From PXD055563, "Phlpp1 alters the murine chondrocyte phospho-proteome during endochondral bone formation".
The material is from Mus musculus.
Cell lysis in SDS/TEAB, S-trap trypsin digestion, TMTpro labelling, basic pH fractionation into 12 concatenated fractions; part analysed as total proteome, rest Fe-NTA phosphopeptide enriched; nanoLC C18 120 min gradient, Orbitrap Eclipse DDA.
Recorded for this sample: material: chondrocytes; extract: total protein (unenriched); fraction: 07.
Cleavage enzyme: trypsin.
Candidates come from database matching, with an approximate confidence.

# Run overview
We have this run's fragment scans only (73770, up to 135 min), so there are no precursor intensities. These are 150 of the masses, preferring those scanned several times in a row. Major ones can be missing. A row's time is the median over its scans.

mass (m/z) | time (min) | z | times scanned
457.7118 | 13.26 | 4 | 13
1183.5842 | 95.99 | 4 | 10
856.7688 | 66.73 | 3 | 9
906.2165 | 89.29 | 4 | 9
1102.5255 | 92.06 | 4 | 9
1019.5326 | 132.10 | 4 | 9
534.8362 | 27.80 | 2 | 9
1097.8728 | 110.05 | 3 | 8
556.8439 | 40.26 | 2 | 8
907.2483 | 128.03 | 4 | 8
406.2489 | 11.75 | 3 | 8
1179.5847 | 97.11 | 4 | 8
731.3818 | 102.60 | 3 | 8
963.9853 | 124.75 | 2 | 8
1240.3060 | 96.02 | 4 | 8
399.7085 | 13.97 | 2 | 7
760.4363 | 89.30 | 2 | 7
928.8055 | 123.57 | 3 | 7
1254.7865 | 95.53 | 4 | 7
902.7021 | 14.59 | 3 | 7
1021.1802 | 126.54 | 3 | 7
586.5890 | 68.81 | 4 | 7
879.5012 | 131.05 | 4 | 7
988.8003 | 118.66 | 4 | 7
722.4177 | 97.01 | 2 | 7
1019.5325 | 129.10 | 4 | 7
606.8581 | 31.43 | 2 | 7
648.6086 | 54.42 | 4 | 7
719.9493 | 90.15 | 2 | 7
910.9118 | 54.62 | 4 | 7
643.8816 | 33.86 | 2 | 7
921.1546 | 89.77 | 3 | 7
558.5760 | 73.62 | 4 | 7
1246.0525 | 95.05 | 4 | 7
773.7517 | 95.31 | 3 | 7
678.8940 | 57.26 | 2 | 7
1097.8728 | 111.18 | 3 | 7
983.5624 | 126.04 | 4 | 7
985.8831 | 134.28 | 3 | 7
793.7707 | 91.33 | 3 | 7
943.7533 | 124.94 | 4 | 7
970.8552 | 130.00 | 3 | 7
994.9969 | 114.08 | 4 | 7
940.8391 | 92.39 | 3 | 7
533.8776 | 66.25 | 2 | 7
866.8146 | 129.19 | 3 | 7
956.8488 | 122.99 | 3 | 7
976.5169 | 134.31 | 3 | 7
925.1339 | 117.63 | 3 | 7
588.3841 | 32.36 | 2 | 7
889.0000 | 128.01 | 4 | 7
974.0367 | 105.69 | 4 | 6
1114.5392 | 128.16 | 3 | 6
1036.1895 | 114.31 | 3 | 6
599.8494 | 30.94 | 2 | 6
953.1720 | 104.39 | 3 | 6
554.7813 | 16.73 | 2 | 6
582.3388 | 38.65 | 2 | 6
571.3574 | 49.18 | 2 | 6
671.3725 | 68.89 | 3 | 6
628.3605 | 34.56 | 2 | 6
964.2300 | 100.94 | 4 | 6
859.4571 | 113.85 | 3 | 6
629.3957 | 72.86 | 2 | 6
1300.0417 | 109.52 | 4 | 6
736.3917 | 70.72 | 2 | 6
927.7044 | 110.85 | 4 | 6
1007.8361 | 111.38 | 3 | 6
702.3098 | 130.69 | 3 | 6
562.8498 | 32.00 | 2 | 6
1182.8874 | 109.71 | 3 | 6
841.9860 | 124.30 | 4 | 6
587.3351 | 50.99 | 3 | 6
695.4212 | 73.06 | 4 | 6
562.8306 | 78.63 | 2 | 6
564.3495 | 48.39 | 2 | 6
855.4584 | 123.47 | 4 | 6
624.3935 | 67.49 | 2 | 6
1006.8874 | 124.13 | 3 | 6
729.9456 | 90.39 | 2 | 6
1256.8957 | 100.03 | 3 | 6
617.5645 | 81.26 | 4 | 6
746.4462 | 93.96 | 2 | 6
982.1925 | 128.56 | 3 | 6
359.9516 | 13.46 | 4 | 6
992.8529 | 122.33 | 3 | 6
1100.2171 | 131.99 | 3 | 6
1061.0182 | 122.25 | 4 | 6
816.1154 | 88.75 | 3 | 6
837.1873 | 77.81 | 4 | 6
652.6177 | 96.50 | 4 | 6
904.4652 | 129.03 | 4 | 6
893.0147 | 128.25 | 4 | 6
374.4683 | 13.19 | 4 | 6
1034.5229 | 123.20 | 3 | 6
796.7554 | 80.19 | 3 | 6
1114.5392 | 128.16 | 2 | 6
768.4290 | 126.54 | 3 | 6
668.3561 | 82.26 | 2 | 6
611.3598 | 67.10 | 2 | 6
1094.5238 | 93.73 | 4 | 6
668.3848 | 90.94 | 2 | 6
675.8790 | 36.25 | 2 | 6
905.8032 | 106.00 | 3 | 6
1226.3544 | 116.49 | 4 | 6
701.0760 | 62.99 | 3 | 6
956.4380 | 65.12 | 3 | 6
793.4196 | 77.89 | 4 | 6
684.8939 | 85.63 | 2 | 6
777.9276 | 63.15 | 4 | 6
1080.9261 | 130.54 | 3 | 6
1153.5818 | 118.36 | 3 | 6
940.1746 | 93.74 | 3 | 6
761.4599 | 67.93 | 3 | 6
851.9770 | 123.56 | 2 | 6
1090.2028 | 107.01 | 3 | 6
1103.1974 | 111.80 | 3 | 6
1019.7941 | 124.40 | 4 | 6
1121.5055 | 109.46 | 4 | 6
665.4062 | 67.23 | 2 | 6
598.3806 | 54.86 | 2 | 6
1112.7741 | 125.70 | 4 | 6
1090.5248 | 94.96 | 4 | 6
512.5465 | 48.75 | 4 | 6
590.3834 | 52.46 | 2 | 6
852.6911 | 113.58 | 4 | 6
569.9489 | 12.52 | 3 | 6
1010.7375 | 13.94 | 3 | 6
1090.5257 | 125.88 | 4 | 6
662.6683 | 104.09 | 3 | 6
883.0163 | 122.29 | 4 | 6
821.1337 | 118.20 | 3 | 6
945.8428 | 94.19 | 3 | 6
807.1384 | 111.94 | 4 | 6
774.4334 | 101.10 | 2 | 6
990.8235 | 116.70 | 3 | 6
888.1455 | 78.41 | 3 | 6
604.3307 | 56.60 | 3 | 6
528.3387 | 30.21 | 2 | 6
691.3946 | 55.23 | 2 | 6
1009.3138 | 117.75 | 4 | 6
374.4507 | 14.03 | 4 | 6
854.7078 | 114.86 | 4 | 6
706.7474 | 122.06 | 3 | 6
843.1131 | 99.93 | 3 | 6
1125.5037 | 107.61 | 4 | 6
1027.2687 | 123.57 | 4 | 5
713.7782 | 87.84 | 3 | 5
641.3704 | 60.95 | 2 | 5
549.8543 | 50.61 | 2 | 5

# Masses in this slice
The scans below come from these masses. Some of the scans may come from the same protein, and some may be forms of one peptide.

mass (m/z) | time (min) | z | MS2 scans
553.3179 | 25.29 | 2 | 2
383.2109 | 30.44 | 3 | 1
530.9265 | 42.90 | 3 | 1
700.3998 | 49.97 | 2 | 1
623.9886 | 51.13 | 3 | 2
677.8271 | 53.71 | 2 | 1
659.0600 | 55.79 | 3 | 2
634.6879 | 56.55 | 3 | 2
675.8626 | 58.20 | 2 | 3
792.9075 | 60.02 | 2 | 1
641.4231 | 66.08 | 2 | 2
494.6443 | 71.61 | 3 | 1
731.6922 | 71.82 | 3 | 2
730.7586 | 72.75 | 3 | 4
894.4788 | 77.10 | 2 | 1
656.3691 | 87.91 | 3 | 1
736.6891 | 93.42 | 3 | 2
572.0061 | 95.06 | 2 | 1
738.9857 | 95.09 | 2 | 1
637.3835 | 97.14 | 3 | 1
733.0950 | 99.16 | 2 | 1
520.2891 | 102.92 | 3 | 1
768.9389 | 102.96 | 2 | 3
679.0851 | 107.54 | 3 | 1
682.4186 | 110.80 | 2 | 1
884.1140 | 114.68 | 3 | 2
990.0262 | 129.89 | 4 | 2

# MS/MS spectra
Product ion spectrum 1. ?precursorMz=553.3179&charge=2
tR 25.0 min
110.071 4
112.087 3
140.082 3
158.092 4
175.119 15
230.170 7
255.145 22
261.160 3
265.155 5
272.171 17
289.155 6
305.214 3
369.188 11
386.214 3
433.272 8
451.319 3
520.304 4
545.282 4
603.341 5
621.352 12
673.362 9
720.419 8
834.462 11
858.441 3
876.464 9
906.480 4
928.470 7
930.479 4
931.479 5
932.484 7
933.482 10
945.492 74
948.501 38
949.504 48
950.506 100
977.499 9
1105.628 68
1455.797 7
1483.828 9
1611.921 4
Possible peptides:
1. [+304.2071]-QSTVNPR | 99%
Protein: Elongator complex protein 2 (Elp2, Q91WG4)
Marked peaks:
mz,ion
112.087,R-NH3 immonium
158.092,y1-NH3
175.119,y1
255.145,y2-NH3
272.171,y2
305.214,whole tag
369.188,y3-NH3
386.214,y3
433.272,b1
520.304,b2
603.341,b3-H2O
621.352,b3
673.362,y6
720.419,b4
834.462,b5
1105.628,parent

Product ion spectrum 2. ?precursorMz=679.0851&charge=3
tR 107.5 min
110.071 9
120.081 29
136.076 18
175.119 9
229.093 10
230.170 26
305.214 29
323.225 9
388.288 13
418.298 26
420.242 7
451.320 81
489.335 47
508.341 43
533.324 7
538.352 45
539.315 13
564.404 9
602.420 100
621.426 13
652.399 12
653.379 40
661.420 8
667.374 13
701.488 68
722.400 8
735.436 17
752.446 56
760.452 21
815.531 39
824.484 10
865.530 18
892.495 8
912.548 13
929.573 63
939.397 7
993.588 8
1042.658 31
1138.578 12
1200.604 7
Possible peptides:
1. [+304.2071]-LALVNNLQIVDSK[+304.2071] | 99%
Protein: RAB11-binding protein RELCH (Relch, Q148V7)
Marked peaks:
mz,ion
229.093,int NN
305.214,whole tag
418.298,b1
451.320,y1
489.335,b2
538.352,y2
602.420,b3
653.379,y3
701.488,b4
752.446,y4
815.531,b5
865.530,y5
912.548,b6-NH3
929.573,b6
993.588,y6
1042.658,b7

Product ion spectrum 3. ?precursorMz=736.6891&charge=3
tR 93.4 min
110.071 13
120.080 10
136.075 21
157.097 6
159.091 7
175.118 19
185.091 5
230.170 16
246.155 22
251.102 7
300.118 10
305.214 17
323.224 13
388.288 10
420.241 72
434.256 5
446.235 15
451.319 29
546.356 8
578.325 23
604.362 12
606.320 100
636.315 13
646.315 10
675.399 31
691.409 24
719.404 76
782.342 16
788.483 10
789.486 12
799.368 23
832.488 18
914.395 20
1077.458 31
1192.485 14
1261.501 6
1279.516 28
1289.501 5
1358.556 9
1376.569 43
Possible peptides:
1. [+304.2071]-DWILPSDYDH[+15.9949]AEAEAR | 90%
Protein: Calumenin (Calu, Q6XLQ8)
Marked peaks:
mz,ion
110.071,H immonium
136.075,Y immonium
157.097,int PS-CO
159.091,W immonium
175.118,y1
185.091,int PS
246.155,y2
300.118,int PSD
305.214,whole tag
420.241,b1
446.235,y4
578.325,a2
606.320,b2
646.315,y6
691.409,a3
719.404,b3
782.342,y7-NH3
799.368,y7
832.488,b4
914.395,y8
1077.458,y9
1192.485,y10
1261.501,y11-H2O
1279.516,y11
1358.556,y12-H2O
1376.569,y12

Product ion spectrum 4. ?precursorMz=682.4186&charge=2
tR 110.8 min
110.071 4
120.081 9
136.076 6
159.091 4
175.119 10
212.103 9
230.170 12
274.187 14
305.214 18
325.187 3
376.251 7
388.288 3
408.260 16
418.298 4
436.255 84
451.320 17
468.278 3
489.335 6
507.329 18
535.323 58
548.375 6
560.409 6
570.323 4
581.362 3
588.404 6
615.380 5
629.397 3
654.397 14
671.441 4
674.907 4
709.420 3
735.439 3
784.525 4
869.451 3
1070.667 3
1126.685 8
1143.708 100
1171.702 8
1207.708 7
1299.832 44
Possible peptides:
1. [+304.2071]-ALVM[+15.9949]LLEVR | 90%
Protein: Transportin-1 (Tnpo1, Q8BFY9) (or a close relative)
Marked peaks:
mz,ion
175.119,y1
274.187,y2
305.214,whole tag
376.251,b1
489.335,b2
560.409,a3
588.404,b3
629.397,y5
671.441,b4-CH4SO
735.439,b4
784.525,b5-CH4SO
1171.702,b8-H2O

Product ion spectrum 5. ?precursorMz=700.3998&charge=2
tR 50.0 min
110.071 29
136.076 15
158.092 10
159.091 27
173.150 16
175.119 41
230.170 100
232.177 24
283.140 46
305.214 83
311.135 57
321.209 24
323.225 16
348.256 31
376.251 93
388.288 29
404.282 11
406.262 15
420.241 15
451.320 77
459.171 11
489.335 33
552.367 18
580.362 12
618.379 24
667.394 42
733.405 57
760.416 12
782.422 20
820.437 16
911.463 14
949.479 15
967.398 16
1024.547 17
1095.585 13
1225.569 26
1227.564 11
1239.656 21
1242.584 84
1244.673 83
Possible peptides:
1. [+304.2071]-ALEDSEK[+304.2071] | 99%
Protein: Zinc finger CCCH type containing 7B (Zc3h7b, F8VPP8)
Marked peaks:
mz,ion
305.214,whole tag
348.256,a1
376.251,b1
451.320,y1
489.335,b2
580.362,y2
618.379,b3
667.394,y3
733.405,b4
782.422,y4
820.437,b5
911.463,y5
949.479,b6
1024.547,y6

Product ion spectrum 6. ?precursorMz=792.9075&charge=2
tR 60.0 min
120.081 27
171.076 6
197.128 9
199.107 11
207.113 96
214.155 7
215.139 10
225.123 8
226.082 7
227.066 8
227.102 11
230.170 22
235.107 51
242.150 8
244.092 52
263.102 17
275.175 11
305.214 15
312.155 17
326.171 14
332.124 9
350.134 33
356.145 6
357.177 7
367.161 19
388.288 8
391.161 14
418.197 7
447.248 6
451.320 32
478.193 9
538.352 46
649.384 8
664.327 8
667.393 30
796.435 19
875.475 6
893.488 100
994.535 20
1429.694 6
Possible peptides:
1. SFDQLTPEESK[+304.2071] | 99%
Protein: Calumenin (Calu, Q6XLQ8)
Marked peaks:
mz,ion
120.081,F immonium
197.128,int LT-H2O
199.107,int TP
207.113,a2
214.155,int QL-CO
215.139,int LT
227.102,int PE
235.107,b2
242.150,int QL
244.092,int DQ
263.102,int FD
305.214,whole tag
332.124,b3-H2O
350.134,b3
356.145,int PEE
357.177,int DQL
391.161,int FDQ
447.248,y5(2+)
451.320,y1
478.193,b4
538.352,y2
649.384,y3-H2O
667.393,y3
796.435,y4
875.475,y5-H2O
893.488,y5
994.535,y6

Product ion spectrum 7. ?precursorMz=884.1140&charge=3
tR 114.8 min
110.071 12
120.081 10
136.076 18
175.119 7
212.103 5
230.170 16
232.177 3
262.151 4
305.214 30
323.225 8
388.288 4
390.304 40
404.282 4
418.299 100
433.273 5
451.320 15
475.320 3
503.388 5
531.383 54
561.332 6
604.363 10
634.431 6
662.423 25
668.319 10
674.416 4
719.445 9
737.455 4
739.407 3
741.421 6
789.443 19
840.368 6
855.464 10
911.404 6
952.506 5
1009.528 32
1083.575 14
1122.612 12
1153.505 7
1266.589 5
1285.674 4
Possible peptides:
1. [+304.2071]-QQLDYGIYVINQAGDTMFNR | 99%
Protein: Beta-1,4-galactosyltransferase 1 (B4galt1, P15535)
Marked peaks:
mz,ion
120.081,F immonium
136.076,Y immonium
175.119,y1
305.214,whole tag
433.273,b1
561.332,b2
668.319,y5
674.416,b3
789.443,b4
840.368,y7
911.404,y8
952.506,b5
1009.528,b6
1122.612,b7
1153.505,y10
1266.589,y11
1285.674,b8

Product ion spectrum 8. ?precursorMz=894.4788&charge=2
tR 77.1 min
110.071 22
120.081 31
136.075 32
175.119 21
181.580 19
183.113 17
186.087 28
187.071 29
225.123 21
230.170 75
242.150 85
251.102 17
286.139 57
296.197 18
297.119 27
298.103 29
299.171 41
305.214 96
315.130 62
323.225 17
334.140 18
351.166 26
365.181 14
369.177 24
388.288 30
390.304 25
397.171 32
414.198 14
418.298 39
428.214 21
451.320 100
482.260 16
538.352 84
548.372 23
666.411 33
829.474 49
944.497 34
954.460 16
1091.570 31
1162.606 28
Possible peptides:
1. LQGEVVAFDYQSK[+304.2071] | 99%
Protein: Protein LSM12 (Lsm12, Q9D0R8)
Marked peaks:
mz,ion
120.081,F immonium
136.075,Y immonium
186.087,int QG
187.071,int GE
225.123,b2-NH3
242.150,b2
286.139,int GEV
297.119,int QGE-H2O
299.171,b3
305.214,whole tag
315.130,int QGE
334.140,int AFD
414.198,int QGEV
428.214,b4
451.320,y1
538.352,y2
666.411,y3
829.474,y4
944.497,y5
1091.570,y6
1162.606,y7

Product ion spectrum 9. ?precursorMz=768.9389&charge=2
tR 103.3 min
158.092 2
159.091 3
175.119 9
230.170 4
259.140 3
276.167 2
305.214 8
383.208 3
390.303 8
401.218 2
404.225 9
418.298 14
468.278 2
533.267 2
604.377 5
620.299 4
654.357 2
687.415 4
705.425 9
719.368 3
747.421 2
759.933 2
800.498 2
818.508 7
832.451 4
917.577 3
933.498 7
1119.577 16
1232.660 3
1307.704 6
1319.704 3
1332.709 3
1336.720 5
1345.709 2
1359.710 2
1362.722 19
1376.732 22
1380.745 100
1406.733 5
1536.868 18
Possible peptides:
1. [+304.2071]-LWTLVSEQTR | 99%
Protein: Large ribosomal subunit protein uL15 (Rpl27a, P14115)
Marked peaks:
mz,ion
158.092,y1-NH3
159.091,W immonium
175.119,y1
259.140,y2-NH3
276.167,y2
305.214,whole tag
383.208,int WTL-H2O
390.303,a1
401.218,int WTL
404.225,y3
418.298,b1
533.267,y4
604.377,b2
620.299,y5
687.415,b3-H2O
705.425,b3
719.368,y6
759.933,parent-H2O(2+)
800.498,b4-H2O
818.508,b4
832.451,y7
917.577,b5
933.498,y8
1119.577,y9
1536.868,parent

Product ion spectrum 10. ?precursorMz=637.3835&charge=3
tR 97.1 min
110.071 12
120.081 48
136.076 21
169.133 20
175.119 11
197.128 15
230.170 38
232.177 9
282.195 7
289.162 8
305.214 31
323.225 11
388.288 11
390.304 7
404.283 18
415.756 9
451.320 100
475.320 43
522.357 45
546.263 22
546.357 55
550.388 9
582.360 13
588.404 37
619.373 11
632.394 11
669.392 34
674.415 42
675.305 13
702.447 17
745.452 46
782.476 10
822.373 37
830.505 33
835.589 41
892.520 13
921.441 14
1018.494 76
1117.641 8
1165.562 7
Possible peptides:
1. [+304.2071]-VALNQIGQISMK[+304.2071] | 99%
Protein: Ribosome-recycling factor, mitochondrial (Mrrf, Q9D6S7)
Marked peaks:
mz,ion
305.214,whole tag
404.283,b1
451.320,y1
475.320,b2
582.360,y2
588.404,b3
669.392,y3
702.447,b4
782.476,y4
830.505,b5
892.520,y5-H2O

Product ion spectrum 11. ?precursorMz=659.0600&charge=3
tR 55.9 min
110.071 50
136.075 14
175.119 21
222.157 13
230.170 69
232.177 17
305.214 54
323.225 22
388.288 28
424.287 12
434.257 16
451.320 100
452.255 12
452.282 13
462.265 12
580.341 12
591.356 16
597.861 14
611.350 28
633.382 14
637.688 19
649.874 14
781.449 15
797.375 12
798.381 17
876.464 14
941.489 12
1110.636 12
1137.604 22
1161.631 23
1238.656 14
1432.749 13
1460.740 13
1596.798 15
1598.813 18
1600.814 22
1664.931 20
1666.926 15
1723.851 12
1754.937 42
Possible peptides:
1. [+304.2071]-K[+304.2071]TPVC[+57.0215]AVC[+57.0215]K[+304.2071] | 99%
Protein: Tensin-2 (Tns2, Q8CGB6)
Marked peaks:
mz,ion
305.214,whole tag
451.320,y1
597.861,b5(2+)
611.350,y2
633.382,b6(2+)
781.449,y4
941.489,y5
1137.604,y7
1238.656,y8

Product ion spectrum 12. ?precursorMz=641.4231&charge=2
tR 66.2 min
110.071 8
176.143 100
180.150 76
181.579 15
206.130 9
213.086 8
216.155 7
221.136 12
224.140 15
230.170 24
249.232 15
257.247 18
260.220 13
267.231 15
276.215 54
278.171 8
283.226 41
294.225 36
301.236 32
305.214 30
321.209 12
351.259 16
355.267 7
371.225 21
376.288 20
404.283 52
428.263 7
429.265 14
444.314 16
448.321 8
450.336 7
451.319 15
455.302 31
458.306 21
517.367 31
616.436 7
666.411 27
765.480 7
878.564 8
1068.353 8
Possible peptides:
1. [+304.2071]-VLVGGTK[+304.2071] | 45%
Protein: CAP-Gly domain-containing linker protein 1 (Clip1, Q922J3) (or a close relative), if the peptide is right
Marked peaks:
mz,ion
305.214,whole tag
376.288,a1
404.283,b1
451.319,y1
517.367,b2
616.436,b3
666.411,y4
765.480,y5
878.564,y6

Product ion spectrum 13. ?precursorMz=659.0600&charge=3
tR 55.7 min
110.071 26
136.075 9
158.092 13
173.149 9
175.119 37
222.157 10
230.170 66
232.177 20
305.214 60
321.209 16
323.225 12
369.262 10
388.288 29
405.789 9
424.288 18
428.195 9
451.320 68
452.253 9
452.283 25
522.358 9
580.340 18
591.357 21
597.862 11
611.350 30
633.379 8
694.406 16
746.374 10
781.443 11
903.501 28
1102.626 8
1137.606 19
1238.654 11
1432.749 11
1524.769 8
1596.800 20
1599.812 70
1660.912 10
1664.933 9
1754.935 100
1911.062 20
The same precursor as scan 11 and at about the same time. Shared peaks include scan 11's b5(2+), b6(2+), y1, y2, y7 and y8.
Possible peptides:
1. [+304.2071]-K[+304.2071]TPVC[+57.0215]AVC[+57.0215]K[+304.2071] | 99%
Protein: Tensin-2 (Tns2, Q8CGB6)
Marked peaks:
mz,ion
305.214,whole tag
369.262,b1(2+)
451.320,y1
597.862,b5(2+)
611.350,y2
633.379,b6(2+)
1137.606,y7
1238.654,y8

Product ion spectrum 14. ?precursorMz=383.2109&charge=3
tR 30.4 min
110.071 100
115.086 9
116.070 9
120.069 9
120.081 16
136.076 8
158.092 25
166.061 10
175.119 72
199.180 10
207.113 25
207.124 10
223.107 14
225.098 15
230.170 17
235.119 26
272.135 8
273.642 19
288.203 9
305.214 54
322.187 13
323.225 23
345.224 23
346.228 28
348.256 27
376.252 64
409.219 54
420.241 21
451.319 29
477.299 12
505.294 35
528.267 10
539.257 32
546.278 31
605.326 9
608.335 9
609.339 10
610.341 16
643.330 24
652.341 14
Possible peptides:
1. [+304.2071]-AEPHSFR | 99%
Protein: Tensin-2 (Tns2, Q8CGB6)
Marked peaks:
mz,ion
110.071,H immonium
120.081,F immonium
158.092,y1-NH3
175.119,y1
207.124,int PH-CO
225.098,int HS
235.119,int PH
273.642,y4(2+)
305.214,whole tag
322.187,y2
348.256,a1
376.252,b1
409.219,y3
477.299,a2
505.294,b2
528.267,y4-H2O
546.278,y4
643.330,y5

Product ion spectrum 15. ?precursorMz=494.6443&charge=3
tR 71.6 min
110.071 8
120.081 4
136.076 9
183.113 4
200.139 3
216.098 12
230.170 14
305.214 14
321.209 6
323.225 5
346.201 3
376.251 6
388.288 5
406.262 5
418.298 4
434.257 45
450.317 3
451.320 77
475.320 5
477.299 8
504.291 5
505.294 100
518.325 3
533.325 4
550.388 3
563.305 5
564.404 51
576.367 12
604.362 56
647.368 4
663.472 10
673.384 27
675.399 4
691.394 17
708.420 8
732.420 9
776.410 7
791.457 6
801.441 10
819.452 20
Possible peptides:
1. [+304.2071]-EAVSQVLK[+304.2071] | 99%
Protein: Transcription factor SOX-9 (Sox9, Q04887)
Marked peaks:
mz,ion
216.098,int SQ
305.214,whole tag
406.262,a1
434.257,b1
451.320,y1
477.299,a2
505.294,b2
564.404,y2
576.367,a3
604.362,b3
663.472,y3
673.384,b4-H2O
691.394,b4
791.457,a5
801.441,b5-H2O
819.452,b5

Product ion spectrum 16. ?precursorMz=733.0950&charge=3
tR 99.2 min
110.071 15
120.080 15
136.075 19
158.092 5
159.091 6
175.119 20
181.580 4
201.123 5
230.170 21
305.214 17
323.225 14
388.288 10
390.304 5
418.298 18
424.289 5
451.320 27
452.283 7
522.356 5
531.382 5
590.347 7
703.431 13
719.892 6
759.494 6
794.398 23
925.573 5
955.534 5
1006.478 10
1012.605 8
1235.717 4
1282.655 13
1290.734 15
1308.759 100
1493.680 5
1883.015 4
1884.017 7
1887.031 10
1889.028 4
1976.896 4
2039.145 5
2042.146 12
Possible peptides:
1. [+304.2071]-LLLDK[+304.2071]PDVVNC[+57.0215]FR | 99%
Protein: Torsin-4A (Tor4a, Q8BH02)
Marked peaks:
mz,ion
120.080,F immonium
158.092,y1-NH3
175.119,y1
305.214,whole tag
390.304,a1
418.298,b1
531.382,b2
719.892,y9(2+)
759.494,b4
794.398,y6
1006.478,y8

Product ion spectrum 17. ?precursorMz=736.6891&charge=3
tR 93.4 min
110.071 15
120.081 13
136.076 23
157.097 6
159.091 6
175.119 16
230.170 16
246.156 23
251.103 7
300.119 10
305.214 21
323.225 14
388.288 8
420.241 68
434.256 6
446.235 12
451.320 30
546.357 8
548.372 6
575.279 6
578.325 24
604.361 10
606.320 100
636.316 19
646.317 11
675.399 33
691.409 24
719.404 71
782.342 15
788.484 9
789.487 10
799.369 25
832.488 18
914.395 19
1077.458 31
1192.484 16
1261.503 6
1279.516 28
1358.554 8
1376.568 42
Same precursor as scan 3 and at about the same time. Shared peaks include scan 3's y4, y6, y7, y8, y9, y10, y11 and y12.
Possible peptides:
1. [+304.2071]-DWILPSDYDH[+15.9949]AEAEAR | 90%
Protein: Calumenin (Calu, Q6XLQ8)
Marked peaks:
mz,ion
110.071,H immonium
136.076,Y immonium
159.091,W immonium
175.119,y1
246.156,y2
300.119,int PSD
305.214,whole tag
420.241,b1
446.235,y4
575.279,y5
578.325,a2
606.320,b2
646.317,y6
691.409,a3
719.404,b3
782.342,y7-NH3
799.369,y7
832.488,b4
914.395,y8
1077.458,y9
1192.484,y10
1261.503,y11-H2O
1279.516,y11
1358.554,y12-H2O
1376.568,y12

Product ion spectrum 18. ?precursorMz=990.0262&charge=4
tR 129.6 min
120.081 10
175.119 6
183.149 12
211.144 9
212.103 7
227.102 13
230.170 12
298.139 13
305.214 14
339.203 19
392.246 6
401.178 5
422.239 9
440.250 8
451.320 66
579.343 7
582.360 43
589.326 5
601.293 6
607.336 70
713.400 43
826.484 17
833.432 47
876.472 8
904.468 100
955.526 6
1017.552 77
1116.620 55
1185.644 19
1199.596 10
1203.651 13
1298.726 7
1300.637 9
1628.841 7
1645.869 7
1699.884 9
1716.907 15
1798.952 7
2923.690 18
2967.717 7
Possible peptides:
1. [+304.2071]-SSQPEALVSLTNNAVAFAPLQTLTDEEIMMK[+304.2071] | 99%
Protein: Short/branched chain specific acyl-CoA dehydrogenase, mitochondrial (Acadsb, Q9DBL1)
Marked peaks:
mz,ion
120.081,F immonium
183.149,int PL-CO
211.144,int PL
227.102,int PE
298.139,int PEA
305.214,whole tag
339.203,int PLQ
392.246,b1
401.178,int TNNA
440.250,int PLQT
451.320,y1
579.343,a3
582.360,y2
589.326,b3-H2O
607.336,b3
713.400,y3
826.484,y4
833.432,b5
876.472,a6
904.468,b6
955.526,y5
1017.552,b7
1116.620,b8
1185.644,b9-H2O
1199.596,y7
1203.651,b9
1298.726,b10-H2O
1300.637,y8
1628.841,b13-NH3
1645.869,b13
1699.884,b14-NH3
1716.907,b14
1798.952,b15-NH3

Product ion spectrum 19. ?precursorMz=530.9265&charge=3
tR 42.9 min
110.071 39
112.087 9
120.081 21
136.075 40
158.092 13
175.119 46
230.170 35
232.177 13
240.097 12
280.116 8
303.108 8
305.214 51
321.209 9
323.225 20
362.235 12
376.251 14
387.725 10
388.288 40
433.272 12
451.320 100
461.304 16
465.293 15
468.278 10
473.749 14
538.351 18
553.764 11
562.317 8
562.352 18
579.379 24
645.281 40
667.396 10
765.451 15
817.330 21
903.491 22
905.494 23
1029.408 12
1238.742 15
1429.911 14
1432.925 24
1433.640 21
Possible peptides:
1. [+304.2071]-TRPDGN[+0.9840]C[+57.0215]FYR | 98%
Protein: Ubiquitin thioesterase OTUB1 (Otub1, Q7TQI3)
Marked peaks:
mz,ion
112.087,R-NH3 immonium
120.081,F immonium
136.075,Y immonium
158.092,y1-NH3
175.119,y1
305.214,whole tag
321.209,b3-H2O(2+)
387.725,b4(2+)
473.749,b6(2+)
553.764,b7(2+)
645.281,y4
817.330,y6
1029.408,y8

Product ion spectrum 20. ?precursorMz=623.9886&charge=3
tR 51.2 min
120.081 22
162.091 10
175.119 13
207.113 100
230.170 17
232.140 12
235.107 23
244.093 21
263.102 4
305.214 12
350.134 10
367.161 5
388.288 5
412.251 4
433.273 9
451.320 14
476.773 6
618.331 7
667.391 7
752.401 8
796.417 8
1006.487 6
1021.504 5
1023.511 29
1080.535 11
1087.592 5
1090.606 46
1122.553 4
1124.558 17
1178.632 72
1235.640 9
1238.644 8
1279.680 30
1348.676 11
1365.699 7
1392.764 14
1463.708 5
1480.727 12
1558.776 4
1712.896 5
Compared with scan 6, this peptide measures about 285.14 Da heavier. The peaks in common include scan 6's b2 and b3. Shifted by that mass: that scan's y5 to 1178.632 (y7 here), y6 to 1279.680 (y8 here).
Possible peptides:
1. SFDQLTPEESK[+304.2071]ER | 99%
Protein: Calumenin (Calu, Q6XLQ8)
Marked peaks:
mz,ion
120.081,F immonium
175.119,y1
207.113,a2
235.107,b2
244.093,int DQ
263.102,int FD
305.214,whole tag
350.134,b3
412.251,y4(2+)
476.773,y5(2+)
752.401,y10-NH3(2+)
1178.632,y7
1279.680,y8
1392.764,y9

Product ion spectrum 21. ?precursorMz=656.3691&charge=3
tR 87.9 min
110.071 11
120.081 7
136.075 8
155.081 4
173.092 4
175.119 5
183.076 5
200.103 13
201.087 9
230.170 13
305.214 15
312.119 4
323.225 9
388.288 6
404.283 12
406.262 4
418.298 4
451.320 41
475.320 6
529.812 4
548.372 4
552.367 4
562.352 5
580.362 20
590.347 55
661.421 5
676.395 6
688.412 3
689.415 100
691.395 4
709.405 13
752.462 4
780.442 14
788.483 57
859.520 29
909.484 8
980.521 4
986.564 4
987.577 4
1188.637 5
Possible peptides:
1. [+304.2071]-VADVVAQAEAEEK[+304.2071] | 99%
Protein: Torsin-4A (Tor4a, Q8BH02)
Marked peaks:
mz,ion
173.092,int AE-CO
183.076,int AE-H2O
200.103,int AQ
201.087,int AE
305.214,whole tag
404.283,b1
451.320,y1
475.320,b2
562.352,a3
580.362,y2
590.347,b3
661.421,a4
689.415,b4
691.395,y3-H2O
709.405,y3
780.442,y4
788.483,b5
859.520,b6
909.484,y5
980.521,y6
987.577,b7

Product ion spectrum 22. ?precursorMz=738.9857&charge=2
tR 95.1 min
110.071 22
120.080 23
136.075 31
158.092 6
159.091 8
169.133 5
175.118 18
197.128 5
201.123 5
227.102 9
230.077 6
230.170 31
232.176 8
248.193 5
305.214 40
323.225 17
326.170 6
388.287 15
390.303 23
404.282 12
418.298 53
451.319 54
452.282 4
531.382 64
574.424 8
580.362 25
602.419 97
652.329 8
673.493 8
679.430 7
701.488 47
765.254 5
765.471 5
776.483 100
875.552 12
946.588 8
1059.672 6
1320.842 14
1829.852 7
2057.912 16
Possible peptides:
1. [+304.2071]-LLAVPVEK[+304.2071] | 99%
Protein: WD repeat and HMG-box DNA-binding protein 1 (Wdhd1, P59328)
Marked peaks:
mz,ion
169.133,int VP-CO
197.128,int VP
305.214,whole tag
326.170,int PVE
390.303,a1
418.298,b1
451.319,y1
531.382,b2
574.424,a3
580.362,y2
602.419,b3
673.493,a4
679.430,y3
701.488,b4
776.483,y4
875.552,y5
946.588,y6
1059.672,y7

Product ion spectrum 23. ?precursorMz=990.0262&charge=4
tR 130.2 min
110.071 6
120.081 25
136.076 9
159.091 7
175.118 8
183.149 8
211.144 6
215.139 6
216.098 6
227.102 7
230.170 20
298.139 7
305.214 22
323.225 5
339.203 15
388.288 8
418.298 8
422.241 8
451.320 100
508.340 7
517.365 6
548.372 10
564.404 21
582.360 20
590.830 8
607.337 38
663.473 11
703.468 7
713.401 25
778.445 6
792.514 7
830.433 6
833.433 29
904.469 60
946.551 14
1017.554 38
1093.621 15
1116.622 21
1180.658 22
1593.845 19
Same precursor as scan 18. Shared peaks include that scan's b3, b5, b6, b7, b8, y1, y2 and y3.
Possible peptides:
1. [+304.2071]-SSQPEALVSLTNNAVAFAPLQTLTDEEIMMK[+304.2071] | 90%
Protein: Short/branched chain specific acyl-CoA dehydrogenase, mitochondrial (Acadsb, Q9DBL1)
Marked peaks:
mz,ion
120.081,F immonium
183.149,int PL-CO
211.144,int PL
215.139,int LT
216.098,int SQ
227.102,int PE
298.139,int PEA
305.214,whole tag
339.203,int PLQ
451.320,y1
582.360,y2
607.337,b3
713.401,y3
833.433,b5
904.469,b6
1017.554,b7
1116.622,b8

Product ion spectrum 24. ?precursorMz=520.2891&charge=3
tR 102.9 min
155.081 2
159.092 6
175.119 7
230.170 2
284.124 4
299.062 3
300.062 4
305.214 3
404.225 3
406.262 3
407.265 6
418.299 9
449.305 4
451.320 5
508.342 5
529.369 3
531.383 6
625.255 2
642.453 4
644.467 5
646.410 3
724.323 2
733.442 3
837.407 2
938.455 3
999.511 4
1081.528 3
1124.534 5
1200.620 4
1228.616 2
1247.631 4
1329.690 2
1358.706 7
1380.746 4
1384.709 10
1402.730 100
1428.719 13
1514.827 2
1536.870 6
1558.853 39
Possible peptides:
1. [+304.2071]-LWTLVSEQTR, carrying a sodium ion in place of a proton (+21.982 Da) at an undetermined site | 40%
Protein: Large ribosomal subunit protein uL15 (Rpl27a, P14115), if the peptide is right
Marked peaks:
mz,ion
159.092,W immonium
175.119,y1
305.214,whole tag
404.225,y3
418.299,b1
625.255,y5-NH3
724.323,y6-NH3
837.407,y7-NH3
938.455,y8-NH3
1124.534,y9-NH3
1558.853,parent

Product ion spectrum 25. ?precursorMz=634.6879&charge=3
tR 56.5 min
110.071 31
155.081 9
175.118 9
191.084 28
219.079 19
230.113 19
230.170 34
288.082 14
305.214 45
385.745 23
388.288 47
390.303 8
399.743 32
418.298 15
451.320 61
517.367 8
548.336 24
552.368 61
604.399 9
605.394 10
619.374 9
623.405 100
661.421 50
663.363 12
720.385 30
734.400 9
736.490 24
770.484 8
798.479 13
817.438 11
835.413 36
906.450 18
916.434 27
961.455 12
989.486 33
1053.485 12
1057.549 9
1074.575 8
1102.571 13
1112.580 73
Possible peptides:
1. M[+15.9949]ADK[+304.2071]DGDLIATK[+304.2071] | 99%
Protein: Calumenin (Calu, Q6XLQ8)
Marked peaks:
mz,ion
155.081,b2-CH4SO
191.084,a2
219.079,b2
288.082,int DGD
305.214,whole tag
451.320,y1
552.368,y2
605.394,y3-H2O
619.374,int ADK[+304.2071]
623.405,y3
663.363,int DK[+304.2071]D
720.385,int DK[+304.2071]DG
734.400,int ADK[+304.2071]D
736.490,y4
817.438,b5-CH4SO
989.486,b7-CH4SO
1053.485,b7
1102.571,b8-CH4SO

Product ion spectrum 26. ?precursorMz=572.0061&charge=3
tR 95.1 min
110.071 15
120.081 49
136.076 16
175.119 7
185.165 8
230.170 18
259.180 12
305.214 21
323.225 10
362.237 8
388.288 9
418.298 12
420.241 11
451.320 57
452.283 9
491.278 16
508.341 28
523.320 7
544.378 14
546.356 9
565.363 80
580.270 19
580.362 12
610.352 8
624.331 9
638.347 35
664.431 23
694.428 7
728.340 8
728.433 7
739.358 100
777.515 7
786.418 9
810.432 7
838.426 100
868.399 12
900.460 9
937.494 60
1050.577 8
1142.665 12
Possible peptides:
1. [+304.2071]-FGDDVVLVGGK[+304.2071] | 99%
Protein: Eukaryotic translation initiation factor 2-alpha kinase 3 (Eif2ak3, Q9Z2B5)
Marked peaks:
mz,ion
120.081,F immonium
305.214,whole tag
451.320,y1
452.283,b1
508.341,y2
565.363,y3
624.331,b3
664.431,y4
739.358,b4
777.515,y5
810.432,a5
838.426,b5
937.494,b6
1050.577,b7

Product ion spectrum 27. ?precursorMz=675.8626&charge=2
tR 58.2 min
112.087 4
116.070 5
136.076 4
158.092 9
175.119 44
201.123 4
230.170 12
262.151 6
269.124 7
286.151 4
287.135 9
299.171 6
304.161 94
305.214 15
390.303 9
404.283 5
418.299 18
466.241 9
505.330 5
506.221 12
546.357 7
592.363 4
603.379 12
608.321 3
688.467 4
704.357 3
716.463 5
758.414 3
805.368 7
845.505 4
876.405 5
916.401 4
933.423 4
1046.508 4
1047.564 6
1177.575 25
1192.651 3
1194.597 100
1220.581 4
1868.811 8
Possible peptides:
1. [+304.2071]-LQGLESDER | 99%
Protein: Peroxiredoxin-4 (Prdx4, O08807)
Marked peaks:
mz,ion
112.087,R-NH3 immonium
158.092,y1-NH3
175.119,y1
286.151,y2-H2O
287.135,y2-NH3
299.171,int QGL
304.161,y2
305.214,whole tag
390.303,a1
418.299,b1
506.221,y4
546.357,b2
603.379,b3
688.467,a4
716.463,b4
805.368,y7
845.505,b5
916.401,y8-NH3
933.423,y8
1047.564,b7

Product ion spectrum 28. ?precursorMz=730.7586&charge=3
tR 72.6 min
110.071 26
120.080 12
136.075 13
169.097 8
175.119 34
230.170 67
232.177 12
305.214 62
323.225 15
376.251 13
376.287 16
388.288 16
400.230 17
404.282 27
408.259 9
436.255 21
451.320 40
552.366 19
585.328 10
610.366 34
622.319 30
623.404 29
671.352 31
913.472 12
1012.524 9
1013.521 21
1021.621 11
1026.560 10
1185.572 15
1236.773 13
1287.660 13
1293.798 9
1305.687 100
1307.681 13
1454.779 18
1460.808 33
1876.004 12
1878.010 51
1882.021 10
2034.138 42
Compared with scan 25, this peptide measures about 288.21 Da heavier. Shared peaks include scan 25's y1, y2 and y3.
Possible peptides:
1. [+304.2071]-MADK[+304.2071]DGDLIATK[+304.2071] | 99%
Protein: Calumenin (Calu, Q6XLQ8)
Marked peaks:
mz,ion
305.214,whole tag
408.259,a1
436.255,b1
451.320,y1
552.366,y2
585.328,b5(2+)
622.319,b3
623.404,y3
671.352,b7(2+)
1021.621,y7
1454.779,b8

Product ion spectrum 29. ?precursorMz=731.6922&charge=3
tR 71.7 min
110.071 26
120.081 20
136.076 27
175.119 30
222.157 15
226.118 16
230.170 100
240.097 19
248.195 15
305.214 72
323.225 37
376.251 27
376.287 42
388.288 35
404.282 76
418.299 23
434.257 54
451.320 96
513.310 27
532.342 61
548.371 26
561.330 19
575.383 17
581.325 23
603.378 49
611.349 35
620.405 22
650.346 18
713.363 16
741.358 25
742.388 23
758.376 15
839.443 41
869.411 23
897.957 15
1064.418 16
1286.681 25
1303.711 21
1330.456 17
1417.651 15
Possible peptides:
1. [+304.2071]-EFC[+57.0215]QQEVEPMC[+57.0215]K[+304.2071] | 99%
Protein: Ubiquitin thioesterase OTUB1 (Otub1, Q7TQI3)
Marked peaks:
mz,ion
120.081,F immonium
305.214,whole tag
434.257,b1
451.320,y1
581.325,b2
611.349,y2
713.363,a3
741.358,b3
742.388,y3
839.443,y4
869.411,b4

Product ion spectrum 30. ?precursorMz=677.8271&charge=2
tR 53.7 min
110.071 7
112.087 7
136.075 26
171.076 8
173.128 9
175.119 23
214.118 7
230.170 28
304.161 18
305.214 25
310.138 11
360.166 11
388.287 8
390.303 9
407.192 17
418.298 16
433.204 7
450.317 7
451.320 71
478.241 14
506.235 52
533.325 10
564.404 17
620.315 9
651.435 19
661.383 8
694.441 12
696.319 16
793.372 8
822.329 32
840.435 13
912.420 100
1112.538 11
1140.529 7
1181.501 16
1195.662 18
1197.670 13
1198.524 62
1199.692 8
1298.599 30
Possible peptides:
1. [+304.2071]-LDMEEEER | 90%
Protein: Kinesin-like protein KIF3A (Kif3a, P28741)
Marked peaks:
mz,ion
112.087,R-NH3 immonium
175.119,y1
304.161,y2
305.214,whole tag
390.303,a1
418.298,b1
433.204,y3
533.325,b2
822.329,y6

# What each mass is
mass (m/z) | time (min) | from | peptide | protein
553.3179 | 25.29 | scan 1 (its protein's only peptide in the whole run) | [+304.2071]-QSTVNPR | Elp2 (rests on one peptide)
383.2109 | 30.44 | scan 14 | [+304.2071]-AEPHSFR | Tns2
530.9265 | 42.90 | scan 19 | [+304.2071]-TRPDGN[+0.9840]C[+57.0215]FYR | Otub1
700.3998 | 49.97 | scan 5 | [+304.2071]-ALEDSEK[+304.2071] | Zc3h7b
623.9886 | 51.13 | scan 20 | SFDQLTPEESK[+304.2071]ER | Calu
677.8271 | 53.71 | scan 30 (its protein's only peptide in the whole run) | [+304.2071]-LDMEEEER | Kif3a (rests on one peptide)
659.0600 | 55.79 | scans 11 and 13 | [+304.2071]-K[+304.2071]TPVC[+57.0215]AVC[+57.0215]K[+304.2071] | Tns2
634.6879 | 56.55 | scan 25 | M[+15.9949]ADK[+304.2071]DGDLIATK[+304.2071] | Calu
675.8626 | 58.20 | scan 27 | [+304.2071]-LQGLESDER | Prdx4
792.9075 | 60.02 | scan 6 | SFDQLTPEESK[+304.2071] | Calu
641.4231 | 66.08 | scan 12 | [+304.2071]-VLVGGTK[+304.2071] (only a guess) | Clip1 (or a close relative), if the peptide is right
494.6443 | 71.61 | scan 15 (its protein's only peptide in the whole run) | [+304.2071]-EAVSQVLK[+304.2071] | Sox9 (rests on one peptide)
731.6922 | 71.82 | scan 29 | [+304.2071]-EFC[+57.0215]QQEVEPMC[+57.0215]K[+304.2071] | Otub1
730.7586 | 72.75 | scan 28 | [+304.2071]-MADK[+304.2071]DGDLIATK[+304.2071] | Calu
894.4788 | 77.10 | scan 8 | LQGEVVAFDYQSK[+304.2071] | Lsm12
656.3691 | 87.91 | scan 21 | [+304.2071]-VADVVAQAEAEEK[+304.2071] | Tor4a
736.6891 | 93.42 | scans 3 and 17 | [+304.2071]-DWILPSDYDH[+15.9949]AEAEAR | Calu
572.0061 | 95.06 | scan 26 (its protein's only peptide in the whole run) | [+304.2071]-FGDDVVLVGGK[+304.2071] | Eif2ak3 (rests on one peptide)
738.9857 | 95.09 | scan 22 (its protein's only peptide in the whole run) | [+304.2071]-LLAVPVEK[+304.2071] | Wdhd1 (rests on one peptide)
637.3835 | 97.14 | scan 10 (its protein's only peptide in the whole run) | [+304.2071]-VALNQIGQISMK[+304.2071] | Mrrf (rests on one peptide)
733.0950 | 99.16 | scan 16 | [+304.2071]-LLLDK[+304.2071]PDVVNC[+57.0215]FR | Tor4a
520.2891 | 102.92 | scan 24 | [+304.2071]-LWTLVSEQTR with a sodium ion in place of a proton (+21.982 Da); the site is not settled (only a guess) | Rpl27a, if the peptide is right
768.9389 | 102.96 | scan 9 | [+304.2071]-LWTLVSEQTR | Rpl27a
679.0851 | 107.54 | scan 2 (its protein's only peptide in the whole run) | [+304.2071]-LALVNNLQIVDSK[+304.2071] | Relch (rests on one peptide)
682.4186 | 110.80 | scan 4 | [+304.2071]-ALVM[+15.9949]LLEVR | Tnpo1 (or a close relative)
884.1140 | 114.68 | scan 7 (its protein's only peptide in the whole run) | [+304.2071]-QQLDYGIYVINQAGDTMFNR | B4galt1 (rests on one peptide)
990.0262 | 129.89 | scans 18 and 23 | [+304.2071]-SSQPEALVSLTNNAVAFAPLQTLTDEEIMMK[+304.2071] | Acadsb

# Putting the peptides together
- Scans 3, 6, 17, 20, 25 and 28: 4 peptides of Calumenin (Calu, Q6XLQ8). These scans cover residues 60-72, 162-173 and 256-271 of its 315 residues.
- Scans 11, 13 and 14: 2 peptides of Tensin-2 (Tns2, Q8CGB6). These scans cover residues 29-35 and 42-50 of its 1400 residues.
- Scans 16 and 21: 2 peptides of Torsin-4A (Tor4a, Q8BH02). These scans cover residues 242-254 and 358-370 of its 426 residues.
- Scans 19 and 29: 2 peptides of Ubiquitin thioesterase OTUB1 (Otub1, Q7TQI3). These scans cover residues 85-94 and 202-213 of its 271 residues.